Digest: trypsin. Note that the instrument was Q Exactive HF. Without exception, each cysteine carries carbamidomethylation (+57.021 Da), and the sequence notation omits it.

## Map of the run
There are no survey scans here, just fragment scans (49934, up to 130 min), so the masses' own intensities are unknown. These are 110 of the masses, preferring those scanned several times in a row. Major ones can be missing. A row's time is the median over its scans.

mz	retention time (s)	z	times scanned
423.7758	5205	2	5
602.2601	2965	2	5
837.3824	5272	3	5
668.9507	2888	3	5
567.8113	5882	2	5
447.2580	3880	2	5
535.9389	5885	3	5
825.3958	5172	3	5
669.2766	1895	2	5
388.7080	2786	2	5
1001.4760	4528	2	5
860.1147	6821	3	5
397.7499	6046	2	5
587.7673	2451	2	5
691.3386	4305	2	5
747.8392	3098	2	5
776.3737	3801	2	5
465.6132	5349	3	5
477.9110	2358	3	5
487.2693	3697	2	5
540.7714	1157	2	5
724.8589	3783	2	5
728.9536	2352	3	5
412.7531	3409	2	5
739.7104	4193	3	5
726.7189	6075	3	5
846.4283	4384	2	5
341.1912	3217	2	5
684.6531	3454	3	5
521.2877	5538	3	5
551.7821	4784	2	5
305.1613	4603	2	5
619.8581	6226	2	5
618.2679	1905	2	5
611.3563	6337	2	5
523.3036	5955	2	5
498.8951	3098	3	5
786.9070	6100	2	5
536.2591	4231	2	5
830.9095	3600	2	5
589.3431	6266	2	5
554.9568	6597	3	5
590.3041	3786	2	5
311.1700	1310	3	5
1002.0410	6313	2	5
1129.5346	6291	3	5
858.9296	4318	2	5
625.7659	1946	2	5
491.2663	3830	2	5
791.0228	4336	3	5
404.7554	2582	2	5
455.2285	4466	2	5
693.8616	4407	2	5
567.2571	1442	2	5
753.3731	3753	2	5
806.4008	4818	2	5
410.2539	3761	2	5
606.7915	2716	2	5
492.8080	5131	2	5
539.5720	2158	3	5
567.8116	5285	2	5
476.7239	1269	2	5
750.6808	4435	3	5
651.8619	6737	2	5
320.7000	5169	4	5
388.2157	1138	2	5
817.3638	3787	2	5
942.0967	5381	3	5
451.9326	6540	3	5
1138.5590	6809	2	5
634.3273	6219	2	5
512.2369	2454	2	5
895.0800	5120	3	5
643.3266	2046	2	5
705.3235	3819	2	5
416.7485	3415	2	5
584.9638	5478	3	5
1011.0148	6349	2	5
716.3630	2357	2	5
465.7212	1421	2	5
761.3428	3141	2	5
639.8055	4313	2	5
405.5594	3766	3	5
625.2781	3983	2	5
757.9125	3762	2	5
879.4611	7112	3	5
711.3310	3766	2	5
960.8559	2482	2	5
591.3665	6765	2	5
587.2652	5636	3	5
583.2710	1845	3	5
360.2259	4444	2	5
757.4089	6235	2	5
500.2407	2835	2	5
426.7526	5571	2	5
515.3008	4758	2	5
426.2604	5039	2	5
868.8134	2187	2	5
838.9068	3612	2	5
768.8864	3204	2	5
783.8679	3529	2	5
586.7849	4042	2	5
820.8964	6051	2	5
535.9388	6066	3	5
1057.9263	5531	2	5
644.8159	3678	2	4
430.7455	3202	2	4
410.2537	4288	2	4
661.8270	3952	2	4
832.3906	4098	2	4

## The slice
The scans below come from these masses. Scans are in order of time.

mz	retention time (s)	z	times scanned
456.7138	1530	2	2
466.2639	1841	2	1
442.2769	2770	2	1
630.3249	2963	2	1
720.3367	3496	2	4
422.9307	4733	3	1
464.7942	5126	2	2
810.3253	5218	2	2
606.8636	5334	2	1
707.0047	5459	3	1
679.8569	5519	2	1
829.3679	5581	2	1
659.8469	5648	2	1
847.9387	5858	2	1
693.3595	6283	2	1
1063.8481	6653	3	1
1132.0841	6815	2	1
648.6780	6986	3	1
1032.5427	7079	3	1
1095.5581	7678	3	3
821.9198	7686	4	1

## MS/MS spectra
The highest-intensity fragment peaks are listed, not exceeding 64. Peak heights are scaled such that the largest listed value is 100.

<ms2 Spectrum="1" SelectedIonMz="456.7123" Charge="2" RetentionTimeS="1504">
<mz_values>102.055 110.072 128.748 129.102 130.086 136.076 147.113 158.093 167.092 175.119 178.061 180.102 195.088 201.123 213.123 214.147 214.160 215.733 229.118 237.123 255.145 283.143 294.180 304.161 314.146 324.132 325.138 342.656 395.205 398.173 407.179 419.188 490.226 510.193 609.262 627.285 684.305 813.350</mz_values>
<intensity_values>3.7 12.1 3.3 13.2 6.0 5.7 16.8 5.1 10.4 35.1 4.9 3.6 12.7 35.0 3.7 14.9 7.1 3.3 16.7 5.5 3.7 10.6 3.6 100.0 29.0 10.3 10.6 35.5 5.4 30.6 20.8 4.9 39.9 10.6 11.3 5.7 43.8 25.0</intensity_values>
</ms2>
Potential peptides:
- VEGHADER, 0.99
Peak annotations:
102.055 → immonium E
110.072 → immonium H
158.093 → y1-NH3
167.092 → internal GH-CO
175.119 → y1
195.088 → internal GH
201.123 → a2
229.118 → b2
304.161 → y2
314.146 → y5++
324.132 → internal EGH
342.656 → y6++
398.173 → y7-H2O++
407.179 → y7++
419.188 → y3
490.226 → y4
609.262 → b6
627.285 → y5
684.305 → y6
813.350 → y7

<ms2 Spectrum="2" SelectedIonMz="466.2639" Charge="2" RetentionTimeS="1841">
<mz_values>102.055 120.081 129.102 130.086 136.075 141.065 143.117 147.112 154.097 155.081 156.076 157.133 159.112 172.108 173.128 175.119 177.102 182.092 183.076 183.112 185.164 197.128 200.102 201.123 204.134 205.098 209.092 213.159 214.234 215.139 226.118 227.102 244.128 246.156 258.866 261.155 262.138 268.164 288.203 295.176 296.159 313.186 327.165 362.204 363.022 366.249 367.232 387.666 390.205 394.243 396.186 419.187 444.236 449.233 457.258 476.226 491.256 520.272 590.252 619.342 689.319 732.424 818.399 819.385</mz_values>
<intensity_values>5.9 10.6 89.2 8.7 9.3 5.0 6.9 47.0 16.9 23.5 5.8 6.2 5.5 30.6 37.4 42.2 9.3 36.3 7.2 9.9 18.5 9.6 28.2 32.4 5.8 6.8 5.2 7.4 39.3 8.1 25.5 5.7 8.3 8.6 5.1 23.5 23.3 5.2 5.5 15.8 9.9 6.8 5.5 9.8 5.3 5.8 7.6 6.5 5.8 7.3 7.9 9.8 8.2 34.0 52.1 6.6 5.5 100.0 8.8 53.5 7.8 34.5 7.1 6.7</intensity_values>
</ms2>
Potential peptides:
- QALVASTNK, 0.99
Peak annotations:
129.102 → y1-H2O
130.086 → y1-NH3
147.112 → y1
172.108 → a2
182.092 → b2-H2O
183.076 → b2-NH3
185.164 → internal LV-CO
200.102 → b2
213.159 → internal LV
244.128 → y2-NH3
261.155 → y2
295.176 → b3-H2O
296.159 → b3-NH3
313.186 → b3
362.204 → y3
394.243 → b4-H2O
449.233 → y4
457.258 → precursor-H2O++
520.272 → y5
619.342 → y6
732.424 → y7

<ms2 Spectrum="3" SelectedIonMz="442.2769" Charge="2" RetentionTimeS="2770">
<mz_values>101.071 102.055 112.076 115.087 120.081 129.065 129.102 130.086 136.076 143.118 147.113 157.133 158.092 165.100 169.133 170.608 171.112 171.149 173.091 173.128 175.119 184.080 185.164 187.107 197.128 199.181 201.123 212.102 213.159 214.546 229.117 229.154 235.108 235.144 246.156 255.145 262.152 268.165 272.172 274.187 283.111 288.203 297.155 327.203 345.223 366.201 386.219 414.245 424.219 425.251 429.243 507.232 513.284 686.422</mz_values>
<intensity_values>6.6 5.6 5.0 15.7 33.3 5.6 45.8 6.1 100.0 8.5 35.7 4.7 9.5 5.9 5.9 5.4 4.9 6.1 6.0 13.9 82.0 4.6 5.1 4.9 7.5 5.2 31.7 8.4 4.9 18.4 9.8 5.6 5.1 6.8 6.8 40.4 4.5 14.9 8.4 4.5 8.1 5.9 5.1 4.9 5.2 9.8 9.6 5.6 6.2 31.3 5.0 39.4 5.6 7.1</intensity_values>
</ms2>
Potential peptides: no peptide assigned

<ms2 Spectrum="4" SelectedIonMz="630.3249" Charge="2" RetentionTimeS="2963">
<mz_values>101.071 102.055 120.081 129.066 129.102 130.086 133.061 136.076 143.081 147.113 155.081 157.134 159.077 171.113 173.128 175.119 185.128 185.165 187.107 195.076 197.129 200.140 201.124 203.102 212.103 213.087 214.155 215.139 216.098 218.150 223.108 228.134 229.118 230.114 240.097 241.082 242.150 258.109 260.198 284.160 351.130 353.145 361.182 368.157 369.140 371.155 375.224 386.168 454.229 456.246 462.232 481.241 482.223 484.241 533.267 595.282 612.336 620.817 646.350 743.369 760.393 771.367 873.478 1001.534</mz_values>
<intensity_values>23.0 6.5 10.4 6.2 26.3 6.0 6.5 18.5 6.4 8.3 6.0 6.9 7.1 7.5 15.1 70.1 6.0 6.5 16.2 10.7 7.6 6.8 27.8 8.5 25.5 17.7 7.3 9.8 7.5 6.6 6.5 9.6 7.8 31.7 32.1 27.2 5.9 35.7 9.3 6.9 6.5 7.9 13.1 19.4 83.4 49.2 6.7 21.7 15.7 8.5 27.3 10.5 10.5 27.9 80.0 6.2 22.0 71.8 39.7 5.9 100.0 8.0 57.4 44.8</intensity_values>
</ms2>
Potential peptides:
- QEQINIATGER as its M+1 isotope, 0.99
Peak annotations:
101.071 → a1
102.055 → immonium E
157.134 → internal IA-CO
159.077 → internal TG
175.119 → y1
185.128 → internal IA
200.140 → internal IN-CO
214.155 → internal QI-CO
228.134 → internal IN
230.114 → a2
240.097 → b2-H2O
241.082 → b2-NH3
242.150 → internal QI
258.109 → b2
361.182 → y3
368.157 → b3-H2O
369.140 → b3-NH3
386.168 → b3
462.232 → y4
481.241 → b4-H2O
482.223 → b4-NH3
533.267 → y5
595.282 → b5-H2O
620.817 → precursor-H2O++
646.350 → y6
743.369 → y7-NH3
760.393 → y7
873.478 → y8
1001.534 → y9

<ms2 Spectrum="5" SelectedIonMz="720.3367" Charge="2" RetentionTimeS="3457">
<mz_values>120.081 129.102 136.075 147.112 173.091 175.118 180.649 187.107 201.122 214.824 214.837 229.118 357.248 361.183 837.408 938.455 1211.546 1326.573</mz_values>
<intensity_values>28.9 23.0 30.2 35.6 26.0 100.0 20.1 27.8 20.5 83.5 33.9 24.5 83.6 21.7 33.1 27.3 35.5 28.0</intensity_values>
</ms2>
Potential peptides:
- IDGSETYDVVGER, 0.99
Peak annotations:
136.075 → immonium Y
175.118 → y1
201.122 → a2
229.118 → b2
361.183 → y3
837.408 → y7
938.455 → y8
1211.546 → y11
1326.573 → y12

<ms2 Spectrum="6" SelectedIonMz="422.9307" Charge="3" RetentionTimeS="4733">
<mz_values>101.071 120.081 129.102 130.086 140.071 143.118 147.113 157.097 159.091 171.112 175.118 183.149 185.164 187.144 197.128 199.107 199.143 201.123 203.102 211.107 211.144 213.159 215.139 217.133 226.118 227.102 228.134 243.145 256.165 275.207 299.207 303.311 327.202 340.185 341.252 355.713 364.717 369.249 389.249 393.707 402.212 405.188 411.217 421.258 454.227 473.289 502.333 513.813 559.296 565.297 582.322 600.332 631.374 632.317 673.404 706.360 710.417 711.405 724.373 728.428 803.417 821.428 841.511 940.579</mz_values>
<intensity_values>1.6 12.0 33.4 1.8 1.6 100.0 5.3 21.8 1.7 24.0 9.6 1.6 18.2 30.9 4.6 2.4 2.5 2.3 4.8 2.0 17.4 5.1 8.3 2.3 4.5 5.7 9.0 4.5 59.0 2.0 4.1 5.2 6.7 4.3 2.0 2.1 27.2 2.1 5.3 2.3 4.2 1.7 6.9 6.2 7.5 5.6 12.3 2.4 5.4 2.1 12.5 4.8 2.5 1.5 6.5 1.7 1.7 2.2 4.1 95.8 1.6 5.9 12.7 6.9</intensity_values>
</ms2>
Potential peptides:
- AVGVVIPELNKK, 0.99
Peak annotations:
129.102 → y1-H2O
130.086 → y1-NH3
143.118 → a2
147.113 → y1
157.097 → internal VG
171.112 → b2
183.149 → internal IP-CO
185.164 → internal VI-CO
199.107 → internal PE-CO
199.143 → internal VV
211.144 → internal IP
213.159 → internal VI
227.102 → internal PE
228.134 → b3
243.145 → internal NK
256.165 → internal VGV
275.207 → y2
299.207 → a4
327.202 → b4
340.185 → internal IPE
355.713 → y6-H2O++
364.717 → y6++
369.249 → internal GVVI
389.249 → y3
421.258 → y7++
454.227 → internal PELN
502.333 → y4
582.322 → internal PELNK
631.374 → y5
710.417 → y6-H2O
711.405 → y6-NH3
728.428 → y6
841.511 → y7
940.579 → y8

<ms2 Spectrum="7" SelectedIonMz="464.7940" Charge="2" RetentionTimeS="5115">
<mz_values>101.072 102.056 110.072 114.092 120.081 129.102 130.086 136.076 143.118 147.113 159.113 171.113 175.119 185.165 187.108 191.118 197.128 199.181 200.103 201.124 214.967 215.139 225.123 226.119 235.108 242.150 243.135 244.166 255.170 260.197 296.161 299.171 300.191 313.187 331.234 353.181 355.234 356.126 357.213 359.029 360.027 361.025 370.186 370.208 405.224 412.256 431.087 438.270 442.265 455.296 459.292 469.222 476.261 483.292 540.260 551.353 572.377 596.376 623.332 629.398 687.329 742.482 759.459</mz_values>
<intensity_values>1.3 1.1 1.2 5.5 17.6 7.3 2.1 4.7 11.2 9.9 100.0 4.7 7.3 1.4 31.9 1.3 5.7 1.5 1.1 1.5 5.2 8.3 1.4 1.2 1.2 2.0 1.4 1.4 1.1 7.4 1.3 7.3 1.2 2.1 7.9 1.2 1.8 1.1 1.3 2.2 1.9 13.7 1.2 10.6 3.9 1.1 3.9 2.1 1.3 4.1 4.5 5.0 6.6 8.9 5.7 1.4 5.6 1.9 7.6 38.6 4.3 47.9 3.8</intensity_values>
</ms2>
Potential peptides:
- SVLGLQALK, 0.99
Peak annotations:
101.072 → immonium Q
129.102 → y1-H2O
130.086 → y1-NH3
143.118 → internal LG-CO
147.113 → y1
159.113 → a2
171.113 → internal LG
187.108 → b2
200.103 → internal QA
242.150 → internal LQ
260.197 → y2
299.171 → internal GLQ
300.191 → b3
313.187 → internal LQA
331.234 → y3
357.213 → b4
370.208 → internal GLQA
412.256 → internal LGLQ
442.265 → y4-NH3
459.292 → y4
572.377 → y5
629.398 → y6
742.482 → y7

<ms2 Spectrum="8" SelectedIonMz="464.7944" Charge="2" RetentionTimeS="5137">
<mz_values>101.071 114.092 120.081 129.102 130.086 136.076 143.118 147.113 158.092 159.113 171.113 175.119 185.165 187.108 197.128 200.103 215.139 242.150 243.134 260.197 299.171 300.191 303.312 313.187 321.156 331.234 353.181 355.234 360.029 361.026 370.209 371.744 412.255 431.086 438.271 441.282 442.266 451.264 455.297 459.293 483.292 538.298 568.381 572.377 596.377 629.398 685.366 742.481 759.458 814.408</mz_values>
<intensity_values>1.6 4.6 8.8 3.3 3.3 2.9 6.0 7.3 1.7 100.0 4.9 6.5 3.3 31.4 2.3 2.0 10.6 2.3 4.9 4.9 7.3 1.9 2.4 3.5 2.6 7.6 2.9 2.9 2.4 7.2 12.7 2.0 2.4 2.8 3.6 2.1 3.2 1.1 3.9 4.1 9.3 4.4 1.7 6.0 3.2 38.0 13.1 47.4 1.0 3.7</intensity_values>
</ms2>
The same precursor as scan 7 and at about the same time. The peaks in common include that scan's b3, y1, y2, y3, y4, y5, y6 and y7.
Potential peptides:
- SVLGLQALK, 0.99
Peak annotations:
101.071 → immonium Q
129.102 → y1-H2O
130.086 → y1-NH3
143.118 → internal LG-CO
147.113 → y1
159.113 → a2
171.113 → internal LG
187.108 → b2
200.103 → internal QA
242.150 → internal LQ
260.197 → y2
299.171 → internal GLQ
300.191 → b3
313.187 → internal LQA
331.234 → y3
370.209 → internal GLQA
371.744 → y7++
412.255 → internal LGLQ
441.282 → y4-H2O
442.266 → y4-NH3
459.293 → y4
572.377 → y5
629.398 → y6
742.481 → y7

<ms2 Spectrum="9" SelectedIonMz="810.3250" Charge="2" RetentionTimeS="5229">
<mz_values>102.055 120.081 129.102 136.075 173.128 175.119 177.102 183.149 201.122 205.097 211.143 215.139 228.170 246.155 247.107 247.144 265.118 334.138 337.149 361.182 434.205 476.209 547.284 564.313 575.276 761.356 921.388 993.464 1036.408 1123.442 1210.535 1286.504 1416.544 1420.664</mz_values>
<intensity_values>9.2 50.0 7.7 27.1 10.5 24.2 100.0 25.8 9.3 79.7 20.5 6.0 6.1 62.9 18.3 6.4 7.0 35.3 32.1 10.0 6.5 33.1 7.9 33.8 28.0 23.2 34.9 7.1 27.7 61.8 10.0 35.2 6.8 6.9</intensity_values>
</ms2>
Potential peptides:
- GFEYSDCWVDDAR, 0.99
Peak annotations:
102.055 → immonium E
120.081 → immonium F
136.075 → immonium Y
175.119 → y1
177.102 → a2
205.097 → b2
246.155 → y2
334.138 → b3
361.182 → y3
476.209 → y4
575.276 → y5
761.356 → y6
921.388 → y7
1036.408 → y8
1123.442 → y9
1286.504 → y10

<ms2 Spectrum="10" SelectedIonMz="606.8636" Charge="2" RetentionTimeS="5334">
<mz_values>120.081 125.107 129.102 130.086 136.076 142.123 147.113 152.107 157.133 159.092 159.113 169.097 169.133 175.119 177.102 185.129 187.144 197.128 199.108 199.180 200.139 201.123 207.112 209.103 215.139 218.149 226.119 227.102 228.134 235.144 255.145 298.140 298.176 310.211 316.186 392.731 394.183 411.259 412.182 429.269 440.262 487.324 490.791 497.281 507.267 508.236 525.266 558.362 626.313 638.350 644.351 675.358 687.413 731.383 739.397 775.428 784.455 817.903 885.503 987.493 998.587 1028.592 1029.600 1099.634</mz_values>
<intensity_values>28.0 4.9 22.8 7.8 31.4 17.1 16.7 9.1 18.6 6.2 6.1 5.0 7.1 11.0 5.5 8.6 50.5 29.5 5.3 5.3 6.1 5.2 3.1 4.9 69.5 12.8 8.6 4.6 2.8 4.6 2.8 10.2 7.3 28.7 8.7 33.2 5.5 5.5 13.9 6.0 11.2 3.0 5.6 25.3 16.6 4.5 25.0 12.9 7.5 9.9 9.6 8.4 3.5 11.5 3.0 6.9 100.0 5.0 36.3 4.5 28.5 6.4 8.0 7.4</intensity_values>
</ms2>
Potential peptides:
- LTLTPEANIIK, 0.99
Peak annotations:
129.102 → y1-H2O
130.086 → y1-NH3
147.113 → y1
187.144 → a2
197.128 → b2-H2O
199.108 → internal TP
200.139 → internal NI-CO
215.139 → b2
227.102 → internal PE
228.134 → internal NI
298.140 → internal PEA
298.176 → internal TLT-H2O
310.211 → b3-H2O
316.186 → internal TLT
392.731 → y7++
411.259 → b4-H2O
412.182 → internal PEAN
429.269 → b4
487.324 → y4
490.791 → y9-H2O++
525.266 → internal PEANI
558.362 → y5
638.350 → internal PEANII
784.455 → y7
885.503 → y8
998.587 → y9
1099.634 → y10

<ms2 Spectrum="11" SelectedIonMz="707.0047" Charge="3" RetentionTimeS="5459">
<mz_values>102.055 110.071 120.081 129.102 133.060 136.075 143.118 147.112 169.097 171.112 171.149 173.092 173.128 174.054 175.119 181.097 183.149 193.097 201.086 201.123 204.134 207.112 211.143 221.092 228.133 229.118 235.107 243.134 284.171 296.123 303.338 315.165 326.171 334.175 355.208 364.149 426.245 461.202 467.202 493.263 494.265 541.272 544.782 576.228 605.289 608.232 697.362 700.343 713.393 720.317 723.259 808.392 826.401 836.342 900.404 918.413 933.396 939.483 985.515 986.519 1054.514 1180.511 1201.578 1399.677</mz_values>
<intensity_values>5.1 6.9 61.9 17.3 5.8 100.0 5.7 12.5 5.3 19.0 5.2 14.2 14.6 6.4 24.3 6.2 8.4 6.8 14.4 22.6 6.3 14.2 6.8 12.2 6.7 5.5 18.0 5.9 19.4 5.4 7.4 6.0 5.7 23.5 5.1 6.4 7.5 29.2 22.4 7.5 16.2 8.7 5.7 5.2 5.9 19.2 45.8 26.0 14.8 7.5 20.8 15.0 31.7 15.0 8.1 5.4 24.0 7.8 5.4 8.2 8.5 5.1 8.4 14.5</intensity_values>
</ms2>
Potential peptides:
- LGYAEADPTFDIEGVDAAHK, 0.99
Peak annotations:
102.055 → immonium E
110.071 → immonium H
120.081 → immonium F
129.102 → y1-H2O
136.075 → immonium Y
143.118 → a2
147.112 → y1
171.112 → b2
173.092 → internal AE-CO
193.097 → internal GY-CO
201.086 → internal AE
201.123 → internal DI-CO
207.112 → internal YA-CO
221.092 → internal GY
229.118 → internal DI
235.107 → internal YA
243.134 → internal IE
284.171 → y2
334.175 → b3
355.208 → y3
364.149 → internal YAE
426.245 → y4
461.202 → internal DPTF
541.272 → y5
605.289 → b6
697.362 → y7
700.343 → y13++
720.317 → b7
808.392 → y8-H2O
826.401 → y8
900.404 → b9-H2O
918.413 → b9
939.483 → y9
1054.514 → y10
1180.511 → b11
1201.578 → y11
1399.677 → y13

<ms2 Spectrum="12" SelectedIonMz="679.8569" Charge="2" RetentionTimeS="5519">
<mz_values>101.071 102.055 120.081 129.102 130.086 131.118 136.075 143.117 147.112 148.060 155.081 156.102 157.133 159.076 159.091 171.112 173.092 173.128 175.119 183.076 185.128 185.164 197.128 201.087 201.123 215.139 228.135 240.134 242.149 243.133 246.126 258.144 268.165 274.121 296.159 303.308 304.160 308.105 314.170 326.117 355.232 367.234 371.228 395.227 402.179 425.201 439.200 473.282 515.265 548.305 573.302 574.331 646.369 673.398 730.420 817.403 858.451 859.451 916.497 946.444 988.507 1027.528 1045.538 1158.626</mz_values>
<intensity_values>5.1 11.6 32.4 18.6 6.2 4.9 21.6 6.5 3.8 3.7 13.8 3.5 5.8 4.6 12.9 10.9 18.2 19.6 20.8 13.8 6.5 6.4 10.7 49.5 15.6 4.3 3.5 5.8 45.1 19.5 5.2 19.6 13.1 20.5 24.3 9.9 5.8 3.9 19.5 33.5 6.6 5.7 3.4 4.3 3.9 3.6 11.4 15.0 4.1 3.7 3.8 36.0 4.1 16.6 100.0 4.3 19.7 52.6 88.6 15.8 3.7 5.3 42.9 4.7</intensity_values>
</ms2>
Potential peptides:
- EALEWGVTGAGLR, 0.99
Peak annotations:
102.055 → a1
143.117 → internal GL-CO
157.133 → internal AL-CO
159.076 → internal TG
159.091 → immonium W
171.112 → internal GL
173.092 → a2
173.128 → internal VT-CO
175.119 → y1
183.076 → b2-H2O
185.128 → internal AL
201.087 → b2
201.123 → internal VT
215.139 → internal LE-CO
240.134 → internal GVT-H2O
242.149 → internal AGL
243.133 → internal LE
258.144 → internal GVT
296.159 → b3-H2O
314.170 → b3
425.201 → b4-H2O
473.282 → y5
574.331 → y6
673.398 → y7
730.420 → y8
916.497 → y9
1027.528 → y10-H2O
1045.538 → y10
1158.626 → y11

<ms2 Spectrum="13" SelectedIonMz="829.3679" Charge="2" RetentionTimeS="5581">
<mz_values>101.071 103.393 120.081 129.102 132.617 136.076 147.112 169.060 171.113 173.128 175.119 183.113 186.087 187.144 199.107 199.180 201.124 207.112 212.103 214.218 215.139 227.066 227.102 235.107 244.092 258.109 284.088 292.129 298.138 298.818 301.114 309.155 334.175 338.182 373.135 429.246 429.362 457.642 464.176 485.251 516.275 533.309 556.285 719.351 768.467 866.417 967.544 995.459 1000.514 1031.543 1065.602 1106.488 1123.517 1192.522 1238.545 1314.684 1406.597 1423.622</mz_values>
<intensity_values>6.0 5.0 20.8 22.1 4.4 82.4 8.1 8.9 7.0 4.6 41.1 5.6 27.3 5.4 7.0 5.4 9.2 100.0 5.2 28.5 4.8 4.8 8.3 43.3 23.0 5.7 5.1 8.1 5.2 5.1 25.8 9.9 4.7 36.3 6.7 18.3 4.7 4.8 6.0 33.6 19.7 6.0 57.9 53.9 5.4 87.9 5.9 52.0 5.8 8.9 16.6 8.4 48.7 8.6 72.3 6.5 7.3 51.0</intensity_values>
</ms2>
Potential peptides:
- AYGQDQEFYAFYR, 0.99
Peak annotations:
101.071 → immonium Q
120.081 → immonium F
136.076 → immonium Y
175.119 → y1
186.087 → internal GQ
207.112 → a2
235.107 → b2
244.092 → internal QD
258.109 → internal QE
292.129 → b3
301.114 → internal GQD
338.182 → y2
373.135 → internal DQE
464.176 → internal YGQD
485.251 → y3
556.285 → y4
719.351 → y5
866.417 → y6
995.459 → y7
1106.488 → y8-NH3
1123.517 → y8
1238.545 → y9
1406.597 → y11-NH3
1423.622 → y11

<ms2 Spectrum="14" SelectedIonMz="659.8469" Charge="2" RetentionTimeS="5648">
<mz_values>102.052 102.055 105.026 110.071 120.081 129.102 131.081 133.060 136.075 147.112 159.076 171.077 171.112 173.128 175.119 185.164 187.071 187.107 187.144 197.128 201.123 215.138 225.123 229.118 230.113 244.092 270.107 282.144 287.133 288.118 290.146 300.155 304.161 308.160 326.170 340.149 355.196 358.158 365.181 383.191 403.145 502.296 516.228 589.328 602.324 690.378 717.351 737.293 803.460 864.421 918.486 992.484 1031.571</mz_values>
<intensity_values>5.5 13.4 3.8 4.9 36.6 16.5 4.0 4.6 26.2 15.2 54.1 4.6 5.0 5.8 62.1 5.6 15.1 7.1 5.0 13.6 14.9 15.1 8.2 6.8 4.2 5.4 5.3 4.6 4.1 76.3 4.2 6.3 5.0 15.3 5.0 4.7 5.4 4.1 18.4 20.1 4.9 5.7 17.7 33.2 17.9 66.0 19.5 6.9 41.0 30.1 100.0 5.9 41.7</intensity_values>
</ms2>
Potential peptides:
- TGEIN[Deamidated]ITSIVDR, 0.99
Peak annotations:
102.055 → immonium E
131.081 → a2
159.076 → b2
173.128 → internal SI-CO
175.119 → y1
187.071 → internal GE
187.144 → internal IT-CO
197.128 → internal IT-H2O
201.123 → internal SI
215.138 → internal IT
229.118 → internal IN[Deamidated]
270.107 → b3-H2O
282.144 → internal GEI-H2O
288.118 → b3
290.146 → y2
300.155 → internal GEI
340.149 → internal EIN[Deamidated]-H2O
358.158 → internal EIN[Deamidated]
383.191 → b4-H2O
502.296 → y4
516.228 → b5
589.328 → y5
690.378 → y6
803.460 → y7
918.486 → y8
1031.571 → y9

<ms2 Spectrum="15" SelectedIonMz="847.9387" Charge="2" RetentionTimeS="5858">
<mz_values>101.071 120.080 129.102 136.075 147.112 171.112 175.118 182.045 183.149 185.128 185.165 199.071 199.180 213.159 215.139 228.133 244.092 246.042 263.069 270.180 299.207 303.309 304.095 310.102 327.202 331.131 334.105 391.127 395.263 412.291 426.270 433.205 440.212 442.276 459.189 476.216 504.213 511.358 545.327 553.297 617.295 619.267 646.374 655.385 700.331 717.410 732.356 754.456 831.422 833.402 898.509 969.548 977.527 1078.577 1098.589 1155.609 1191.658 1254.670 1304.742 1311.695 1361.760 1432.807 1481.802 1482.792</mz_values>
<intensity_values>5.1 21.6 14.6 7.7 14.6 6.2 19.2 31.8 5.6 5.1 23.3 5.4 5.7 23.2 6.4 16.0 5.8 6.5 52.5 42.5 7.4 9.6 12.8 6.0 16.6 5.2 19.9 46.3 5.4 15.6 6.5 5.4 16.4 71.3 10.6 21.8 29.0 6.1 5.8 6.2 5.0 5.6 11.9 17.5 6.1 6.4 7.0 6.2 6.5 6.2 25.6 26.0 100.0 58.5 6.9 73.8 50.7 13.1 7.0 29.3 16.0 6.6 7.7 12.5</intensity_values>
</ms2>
Potential peptides:
- DM[Oxidation]AGLLTPYATGELVK, 0.99
Peak annotations:
129.102 → y1-H2O
136.075 → immonium Y
147.112 → y1
199.071 → b2-CH4SO
263.069 → b2
334.105 → b3
391.127 → b4
433.205 → internal TPYA
440.212 → b5-CH4SO
476.216 → a5
504.213 → b5
545.327 → y5
553.297 → b6-CH4SO
617.295 → b6
619.267 → internal PYATGE
646.374 → y6
700.331 → b7-H2O
717.410 → y7
977.527 → y9
1078.577 → y10
1191.658 → y11
1304.742 → y12
1361.760 → y13
1432.807 → y14

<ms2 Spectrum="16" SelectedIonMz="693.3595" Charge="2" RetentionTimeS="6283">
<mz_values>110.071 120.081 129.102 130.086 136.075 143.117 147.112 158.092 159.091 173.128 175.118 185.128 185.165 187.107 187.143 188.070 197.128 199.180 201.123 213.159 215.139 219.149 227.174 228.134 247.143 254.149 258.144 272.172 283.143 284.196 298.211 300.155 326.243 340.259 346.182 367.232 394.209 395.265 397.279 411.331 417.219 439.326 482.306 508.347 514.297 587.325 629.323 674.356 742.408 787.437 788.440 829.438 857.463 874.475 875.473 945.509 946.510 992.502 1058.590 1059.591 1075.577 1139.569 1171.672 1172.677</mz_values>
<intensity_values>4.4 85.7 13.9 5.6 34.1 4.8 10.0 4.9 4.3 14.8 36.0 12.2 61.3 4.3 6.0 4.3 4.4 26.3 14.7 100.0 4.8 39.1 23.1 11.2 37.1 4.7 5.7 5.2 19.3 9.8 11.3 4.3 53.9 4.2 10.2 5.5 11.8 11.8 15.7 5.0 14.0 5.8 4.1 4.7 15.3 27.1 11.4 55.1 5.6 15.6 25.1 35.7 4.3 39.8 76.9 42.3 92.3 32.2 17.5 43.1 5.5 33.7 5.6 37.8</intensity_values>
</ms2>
Potential peptides:
- VFFYSIDELPR, 0.99
Peak annotations:
120.081 → immonium F
136.075 → immonium Y
158.092 → y1-NH3
175.118 → y1
219.149 → a2
247.143 → b2
272.172 → y2
394.209 → b3
514.297 → y4
629.323 → y5
742.408 → y6
829.438 → y7
992.502 → y8
1139.569 → y9

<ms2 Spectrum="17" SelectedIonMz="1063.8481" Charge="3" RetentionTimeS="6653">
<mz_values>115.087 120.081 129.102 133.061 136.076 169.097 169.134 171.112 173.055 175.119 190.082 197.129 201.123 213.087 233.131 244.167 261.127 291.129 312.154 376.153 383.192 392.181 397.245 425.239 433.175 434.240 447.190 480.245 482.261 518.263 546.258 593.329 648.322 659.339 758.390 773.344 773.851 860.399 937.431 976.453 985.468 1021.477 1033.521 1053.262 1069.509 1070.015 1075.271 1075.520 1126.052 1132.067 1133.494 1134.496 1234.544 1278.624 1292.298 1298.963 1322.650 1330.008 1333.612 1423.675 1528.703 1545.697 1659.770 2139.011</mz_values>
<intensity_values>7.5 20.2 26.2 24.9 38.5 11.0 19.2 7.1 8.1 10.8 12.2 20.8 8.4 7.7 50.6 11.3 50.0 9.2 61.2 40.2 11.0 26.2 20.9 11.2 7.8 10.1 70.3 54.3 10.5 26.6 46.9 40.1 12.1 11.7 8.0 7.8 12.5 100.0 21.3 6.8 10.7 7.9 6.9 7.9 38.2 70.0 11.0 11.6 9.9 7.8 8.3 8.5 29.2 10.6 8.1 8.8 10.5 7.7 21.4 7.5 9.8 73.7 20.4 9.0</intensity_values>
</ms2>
Potential peptides:
- M[Oxidation]LDAVIDYLPAPVDIPDVTGTDPDDEEKK as its M+2 isotope, 0.99
Peak annotations:
129.102 → y1-H2O
136.076 → immonium Y
169.097 → internal PA
171.112 → internal AV
197.129 → b2-CH4SO
201.123 → internal VT
213.087 → internal PD
233.131 → a2
261.127 → b2
312.154 → b3-CH4SO
376.153 → b3
383.192 → b4-CH4SO
392.181 → internal IDY
425.239 → internal PVDI
447.190 → b4
480.245 → internal PAPVD
482.261 → b5-CH4SO
518.263 → a5
546.258 → b5
593.329 → internal PAPVDI
648.322 → y5
659.339 → b6
773.344 → y14++
773.851 → y14++ isotope
860.399 → y7
937.431 → b8
976.453 → y18-H2O++
985.468 → y18++
1069.509 → y20++
1070.015 → y20++ isotope
1126.052 → y21++
1133.494 → y10
1134.496 → y10 isotope
1234.544 → y11
1333.612 → y12
1545.697 → y14

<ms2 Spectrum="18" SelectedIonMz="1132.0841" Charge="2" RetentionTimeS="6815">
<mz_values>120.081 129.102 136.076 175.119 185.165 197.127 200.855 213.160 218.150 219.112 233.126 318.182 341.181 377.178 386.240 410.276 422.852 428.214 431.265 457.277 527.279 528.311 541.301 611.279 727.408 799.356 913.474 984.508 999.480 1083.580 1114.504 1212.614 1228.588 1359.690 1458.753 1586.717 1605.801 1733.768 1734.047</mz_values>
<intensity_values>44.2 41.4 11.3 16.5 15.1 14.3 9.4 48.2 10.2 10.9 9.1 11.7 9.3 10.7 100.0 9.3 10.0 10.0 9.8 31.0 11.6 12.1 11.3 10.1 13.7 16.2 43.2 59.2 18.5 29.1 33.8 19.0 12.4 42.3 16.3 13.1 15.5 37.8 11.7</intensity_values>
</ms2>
Potential peptides:
- VSTGSLIM[Oxidation]VFEVAGEAGAAAPAAK, 0.99
Peak annotations:
120.081 → immonium F
129.102 → y1-H2O
218.150 → y2
386.240 → y4
457.277 → y5
527.279 → b6-H2O
528.311 → y6
727.408 → y9
913.474 → y11
984.508 → y12
1083.580 → y13
1212.614 → y14
1359.690 → y15
1458.753 → y16
1605.801 → y17
Looks chimeric with: VIVFAFDDQINSLTSSFSDR (2+), giving y1 175.119, b2 213.160, y3 377.178, y5 611.279, y7 799.356, y9 999.480

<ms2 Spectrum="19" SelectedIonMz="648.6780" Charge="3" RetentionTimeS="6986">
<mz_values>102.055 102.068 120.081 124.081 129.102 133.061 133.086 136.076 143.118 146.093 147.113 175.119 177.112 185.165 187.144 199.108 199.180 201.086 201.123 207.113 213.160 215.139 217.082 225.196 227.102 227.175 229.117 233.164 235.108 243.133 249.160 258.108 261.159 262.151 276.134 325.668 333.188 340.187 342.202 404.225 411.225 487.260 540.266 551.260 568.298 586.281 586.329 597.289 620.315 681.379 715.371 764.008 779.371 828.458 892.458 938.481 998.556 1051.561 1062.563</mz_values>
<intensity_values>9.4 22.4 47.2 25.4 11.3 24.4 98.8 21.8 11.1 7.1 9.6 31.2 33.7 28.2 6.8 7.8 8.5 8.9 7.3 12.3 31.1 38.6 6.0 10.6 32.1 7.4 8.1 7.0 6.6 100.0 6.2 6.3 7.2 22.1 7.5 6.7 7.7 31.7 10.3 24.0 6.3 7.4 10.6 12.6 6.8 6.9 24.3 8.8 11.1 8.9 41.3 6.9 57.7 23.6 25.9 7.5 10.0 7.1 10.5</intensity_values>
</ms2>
Potential peptides:
- IEVPEIAEGLIEVM[Oxidation]AASR as its M+1 isotope, 0.99
Peak annotations:
102.055 → immonium E
175.119 → y1
215.139 → a2
243.133 → b2
258.108 → internal AEG
262.151 → y2
276.134 → y5++
325.668 → y6++
333.188 → y3
340.187 → internal PEI
342.202 → b3
404.225 → y4
411.225 → internal PEIA
487.260 → y5-CH4SO
540.266 → internal PEIAE
551.260 → y5
568.298 → b5
586.329 → y6-CH4SO
597.289 → internal PEIAEG
681.379 → b6
715.371 → y7-CH4SO
779.371 → y7
828.458 → y8-CH4SO
892.458 → y8
938.481 → b9
998.556 → y10-CH4SO
1051.561 → b10
1062.563 → y10

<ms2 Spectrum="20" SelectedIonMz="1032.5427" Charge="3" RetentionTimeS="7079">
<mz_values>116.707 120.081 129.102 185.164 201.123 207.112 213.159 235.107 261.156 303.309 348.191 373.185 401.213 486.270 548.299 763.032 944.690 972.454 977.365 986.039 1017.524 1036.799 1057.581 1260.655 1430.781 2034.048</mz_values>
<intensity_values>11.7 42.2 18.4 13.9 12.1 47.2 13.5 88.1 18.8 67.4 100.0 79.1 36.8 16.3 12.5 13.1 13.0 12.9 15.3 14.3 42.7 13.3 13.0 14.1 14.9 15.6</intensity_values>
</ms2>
Potential peptides:
- SFLVEPFQIPSGSM[Oxidation]KPTLDVGDFILVNK as its M+1 isotope, 0.45
- SFLVEPFQ[Deamidated]IPSGSM[Oxidation]KPTLDVGDFILVNK, 0.10
A deamidated peptide is hard to tell from a heavier isotope of the unmodified one.
Peak annotations (best match):
120.081 → immonium F
129.102 → y1-H2O
185.164 → internal LV-CO
207.112 → a2
213.159 → internal LV
235.107 → b2
261.156 → y2
348.191 → b3
373.185 → internal PFQ
486.270 → internal PFQI
1017.524 → y19++
1430.781 → y13
2034.048 → y19

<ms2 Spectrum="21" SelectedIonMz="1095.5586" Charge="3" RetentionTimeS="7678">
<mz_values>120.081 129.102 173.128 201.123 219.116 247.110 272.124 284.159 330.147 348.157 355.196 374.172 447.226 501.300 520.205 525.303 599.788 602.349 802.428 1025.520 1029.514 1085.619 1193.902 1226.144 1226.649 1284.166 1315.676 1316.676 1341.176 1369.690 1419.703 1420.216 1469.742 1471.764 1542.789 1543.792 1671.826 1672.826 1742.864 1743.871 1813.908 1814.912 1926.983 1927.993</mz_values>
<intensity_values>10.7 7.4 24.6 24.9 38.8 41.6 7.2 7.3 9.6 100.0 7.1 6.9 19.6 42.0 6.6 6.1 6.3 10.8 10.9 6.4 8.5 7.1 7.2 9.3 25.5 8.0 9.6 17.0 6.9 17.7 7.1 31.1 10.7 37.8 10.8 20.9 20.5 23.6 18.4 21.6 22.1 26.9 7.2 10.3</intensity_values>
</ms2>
Potential peptides:
- TVM[Oxidation]VTGDNPLTAAAIAAEAGVDDVLAEATPEKK, 0.90
Peak annotations:
129.102 → y1-H2O
173.128 → a2
201.123 → b2
219.116 → internal VM[Oxidation]-CO
247.110 → internal VM[Oxidation]
272.124 → internal AAE
284.159 → b3-CH4SO
330.147 → b3-H2O
348.157 → b3
355.196 → internal PEK
447.226 → b4
501.300 → y4
525.303 → internal PLTAAA
602.349 → y5
802.428 → y7
1085.619 → y10
1226.144 → y25++
1226.649 → y25++ isotope
1315.676 → y12
1419.703 → y29++
1471.764 → b15
1542.789 → b16
1671.826 → y16
1672.826 → y16 isotope
1742.864 → b18
1743.871 → b18 isotope
1813.908 → b19
1814.912 → b19 isotope
1926.983 → y19
1927.993 → y19 isotope

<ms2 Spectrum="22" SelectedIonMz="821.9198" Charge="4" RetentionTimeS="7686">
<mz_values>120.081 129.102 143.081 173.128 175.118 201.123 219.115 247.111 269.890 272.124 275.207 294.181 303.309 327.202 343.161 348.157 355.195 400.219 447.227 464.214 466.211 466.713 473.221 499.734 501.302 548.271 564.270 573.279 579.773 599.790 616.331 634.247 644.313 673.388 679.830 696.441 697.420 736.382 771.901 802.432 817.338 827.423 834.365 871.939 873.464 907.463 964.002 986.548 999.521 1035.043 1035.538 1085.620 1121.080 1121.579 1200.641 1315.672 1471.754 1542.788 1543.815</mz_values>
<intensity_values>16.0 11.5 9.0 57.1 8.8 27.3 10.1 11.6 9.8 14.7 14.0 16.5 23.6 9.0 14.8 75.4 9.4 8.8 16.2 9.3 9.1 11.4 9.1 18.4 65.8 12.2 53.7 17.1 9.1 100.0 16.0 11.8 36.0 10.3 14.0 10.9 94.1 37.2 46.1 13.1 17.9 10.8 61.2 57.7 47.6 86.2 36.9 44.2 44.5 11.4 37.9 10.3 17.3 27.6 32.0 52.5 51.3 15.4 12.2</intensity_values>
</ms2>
Same neutral mass as scan 21, in a different charge state and at about the same time. The peaks in common include that scan's b3, b4, b15, b16, y4, y7, y10 and y12.
Potential peptides:
- TVM[Oxidation]VTGDNPLTAAAIAAEAGVDDVLAEATPEKK, 0.99
Peak annotations:
129.102 → y1-H2O
143.081 → internal AA
173.128 → a2
201.123 → b2
219.115 → internal VM[Oxidation]-CO
247.111 → internal VM[Oxidation]
272.124 → internal AAE
275.207 → y2
327.202 → internal AAAI
343.161 → internal AAEA
348.157 → b3
355.195 → internal PEK
447.227 → b4
501.302 → y4
548.271 → b5
673.388 → y6
736.382 → y14++
771.901 → y15++
802.432 → y7
817.338 → b8-NH3
827.423 → y16-H2O++
834.365 → b8
871.939 → y17++
873.464 → y8
907.463 → y18++
964.002 → y19++
986.548 → y9
999.521 → y20++
1035.043 → y21++
1085.620 → y10
1121.080 → y23++
1121.579 → y23++ isotope
1200.641 → y11
1315.672 → y12
1471.754 → b15
1542.788 → b16

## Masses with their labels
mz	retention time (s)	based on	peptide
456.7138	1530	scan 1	VEGHADER
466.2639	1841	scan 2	QALVASTNK
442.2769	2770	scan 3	unknown
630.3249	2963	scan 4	QEQINIATGER as its M+1 isotope
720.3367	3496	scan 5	IDGSETYDVVGER
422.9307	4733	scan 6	AVGVVIPELNKK
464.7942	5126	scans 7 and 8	SVLGLQALK
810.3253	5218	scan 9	GFEYSDCWVDDAR
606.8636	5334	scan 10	LTLTPEANIIK
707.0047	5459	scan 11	LGYAEADPTFDIEGVDAAHK
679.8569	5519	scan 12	EALEWGVTGAGLR
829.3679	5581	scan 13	AYGQDQEFYAFYR
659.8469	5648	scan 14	TGEIN[Deamidated]ITSIVDR
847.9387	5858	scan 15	DM[Oxidation]AGLLTPYATGELVK
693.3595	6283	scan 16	VFFYSIDELPR
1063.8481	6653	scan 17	M[Oxidation]LDAVIDYLPAPVDIPDVTGTDPDDEEKK as its M+2 isotope
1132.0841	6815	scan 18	VSTGSLIM[Oxidation]VFEVAGEAGAAAPAAK
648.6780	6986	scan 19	IEVPEIAEGLIEVM[Oxidation]AASR as its M+1 isotope
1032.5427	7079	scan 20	SFLVEPFQIPSGSM[Oxidation]KPTLDVGDFILVNK as its M+1 isotope (only a guess)
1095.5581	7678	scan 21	TVM[Oxidation]VTGDNPLTAAAIAAEAGVDDVLAEATPEKK
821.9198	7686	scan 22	TVM[Oxidation]VTGDNPLTAAAIAAEAGVDDVLAEATPEKK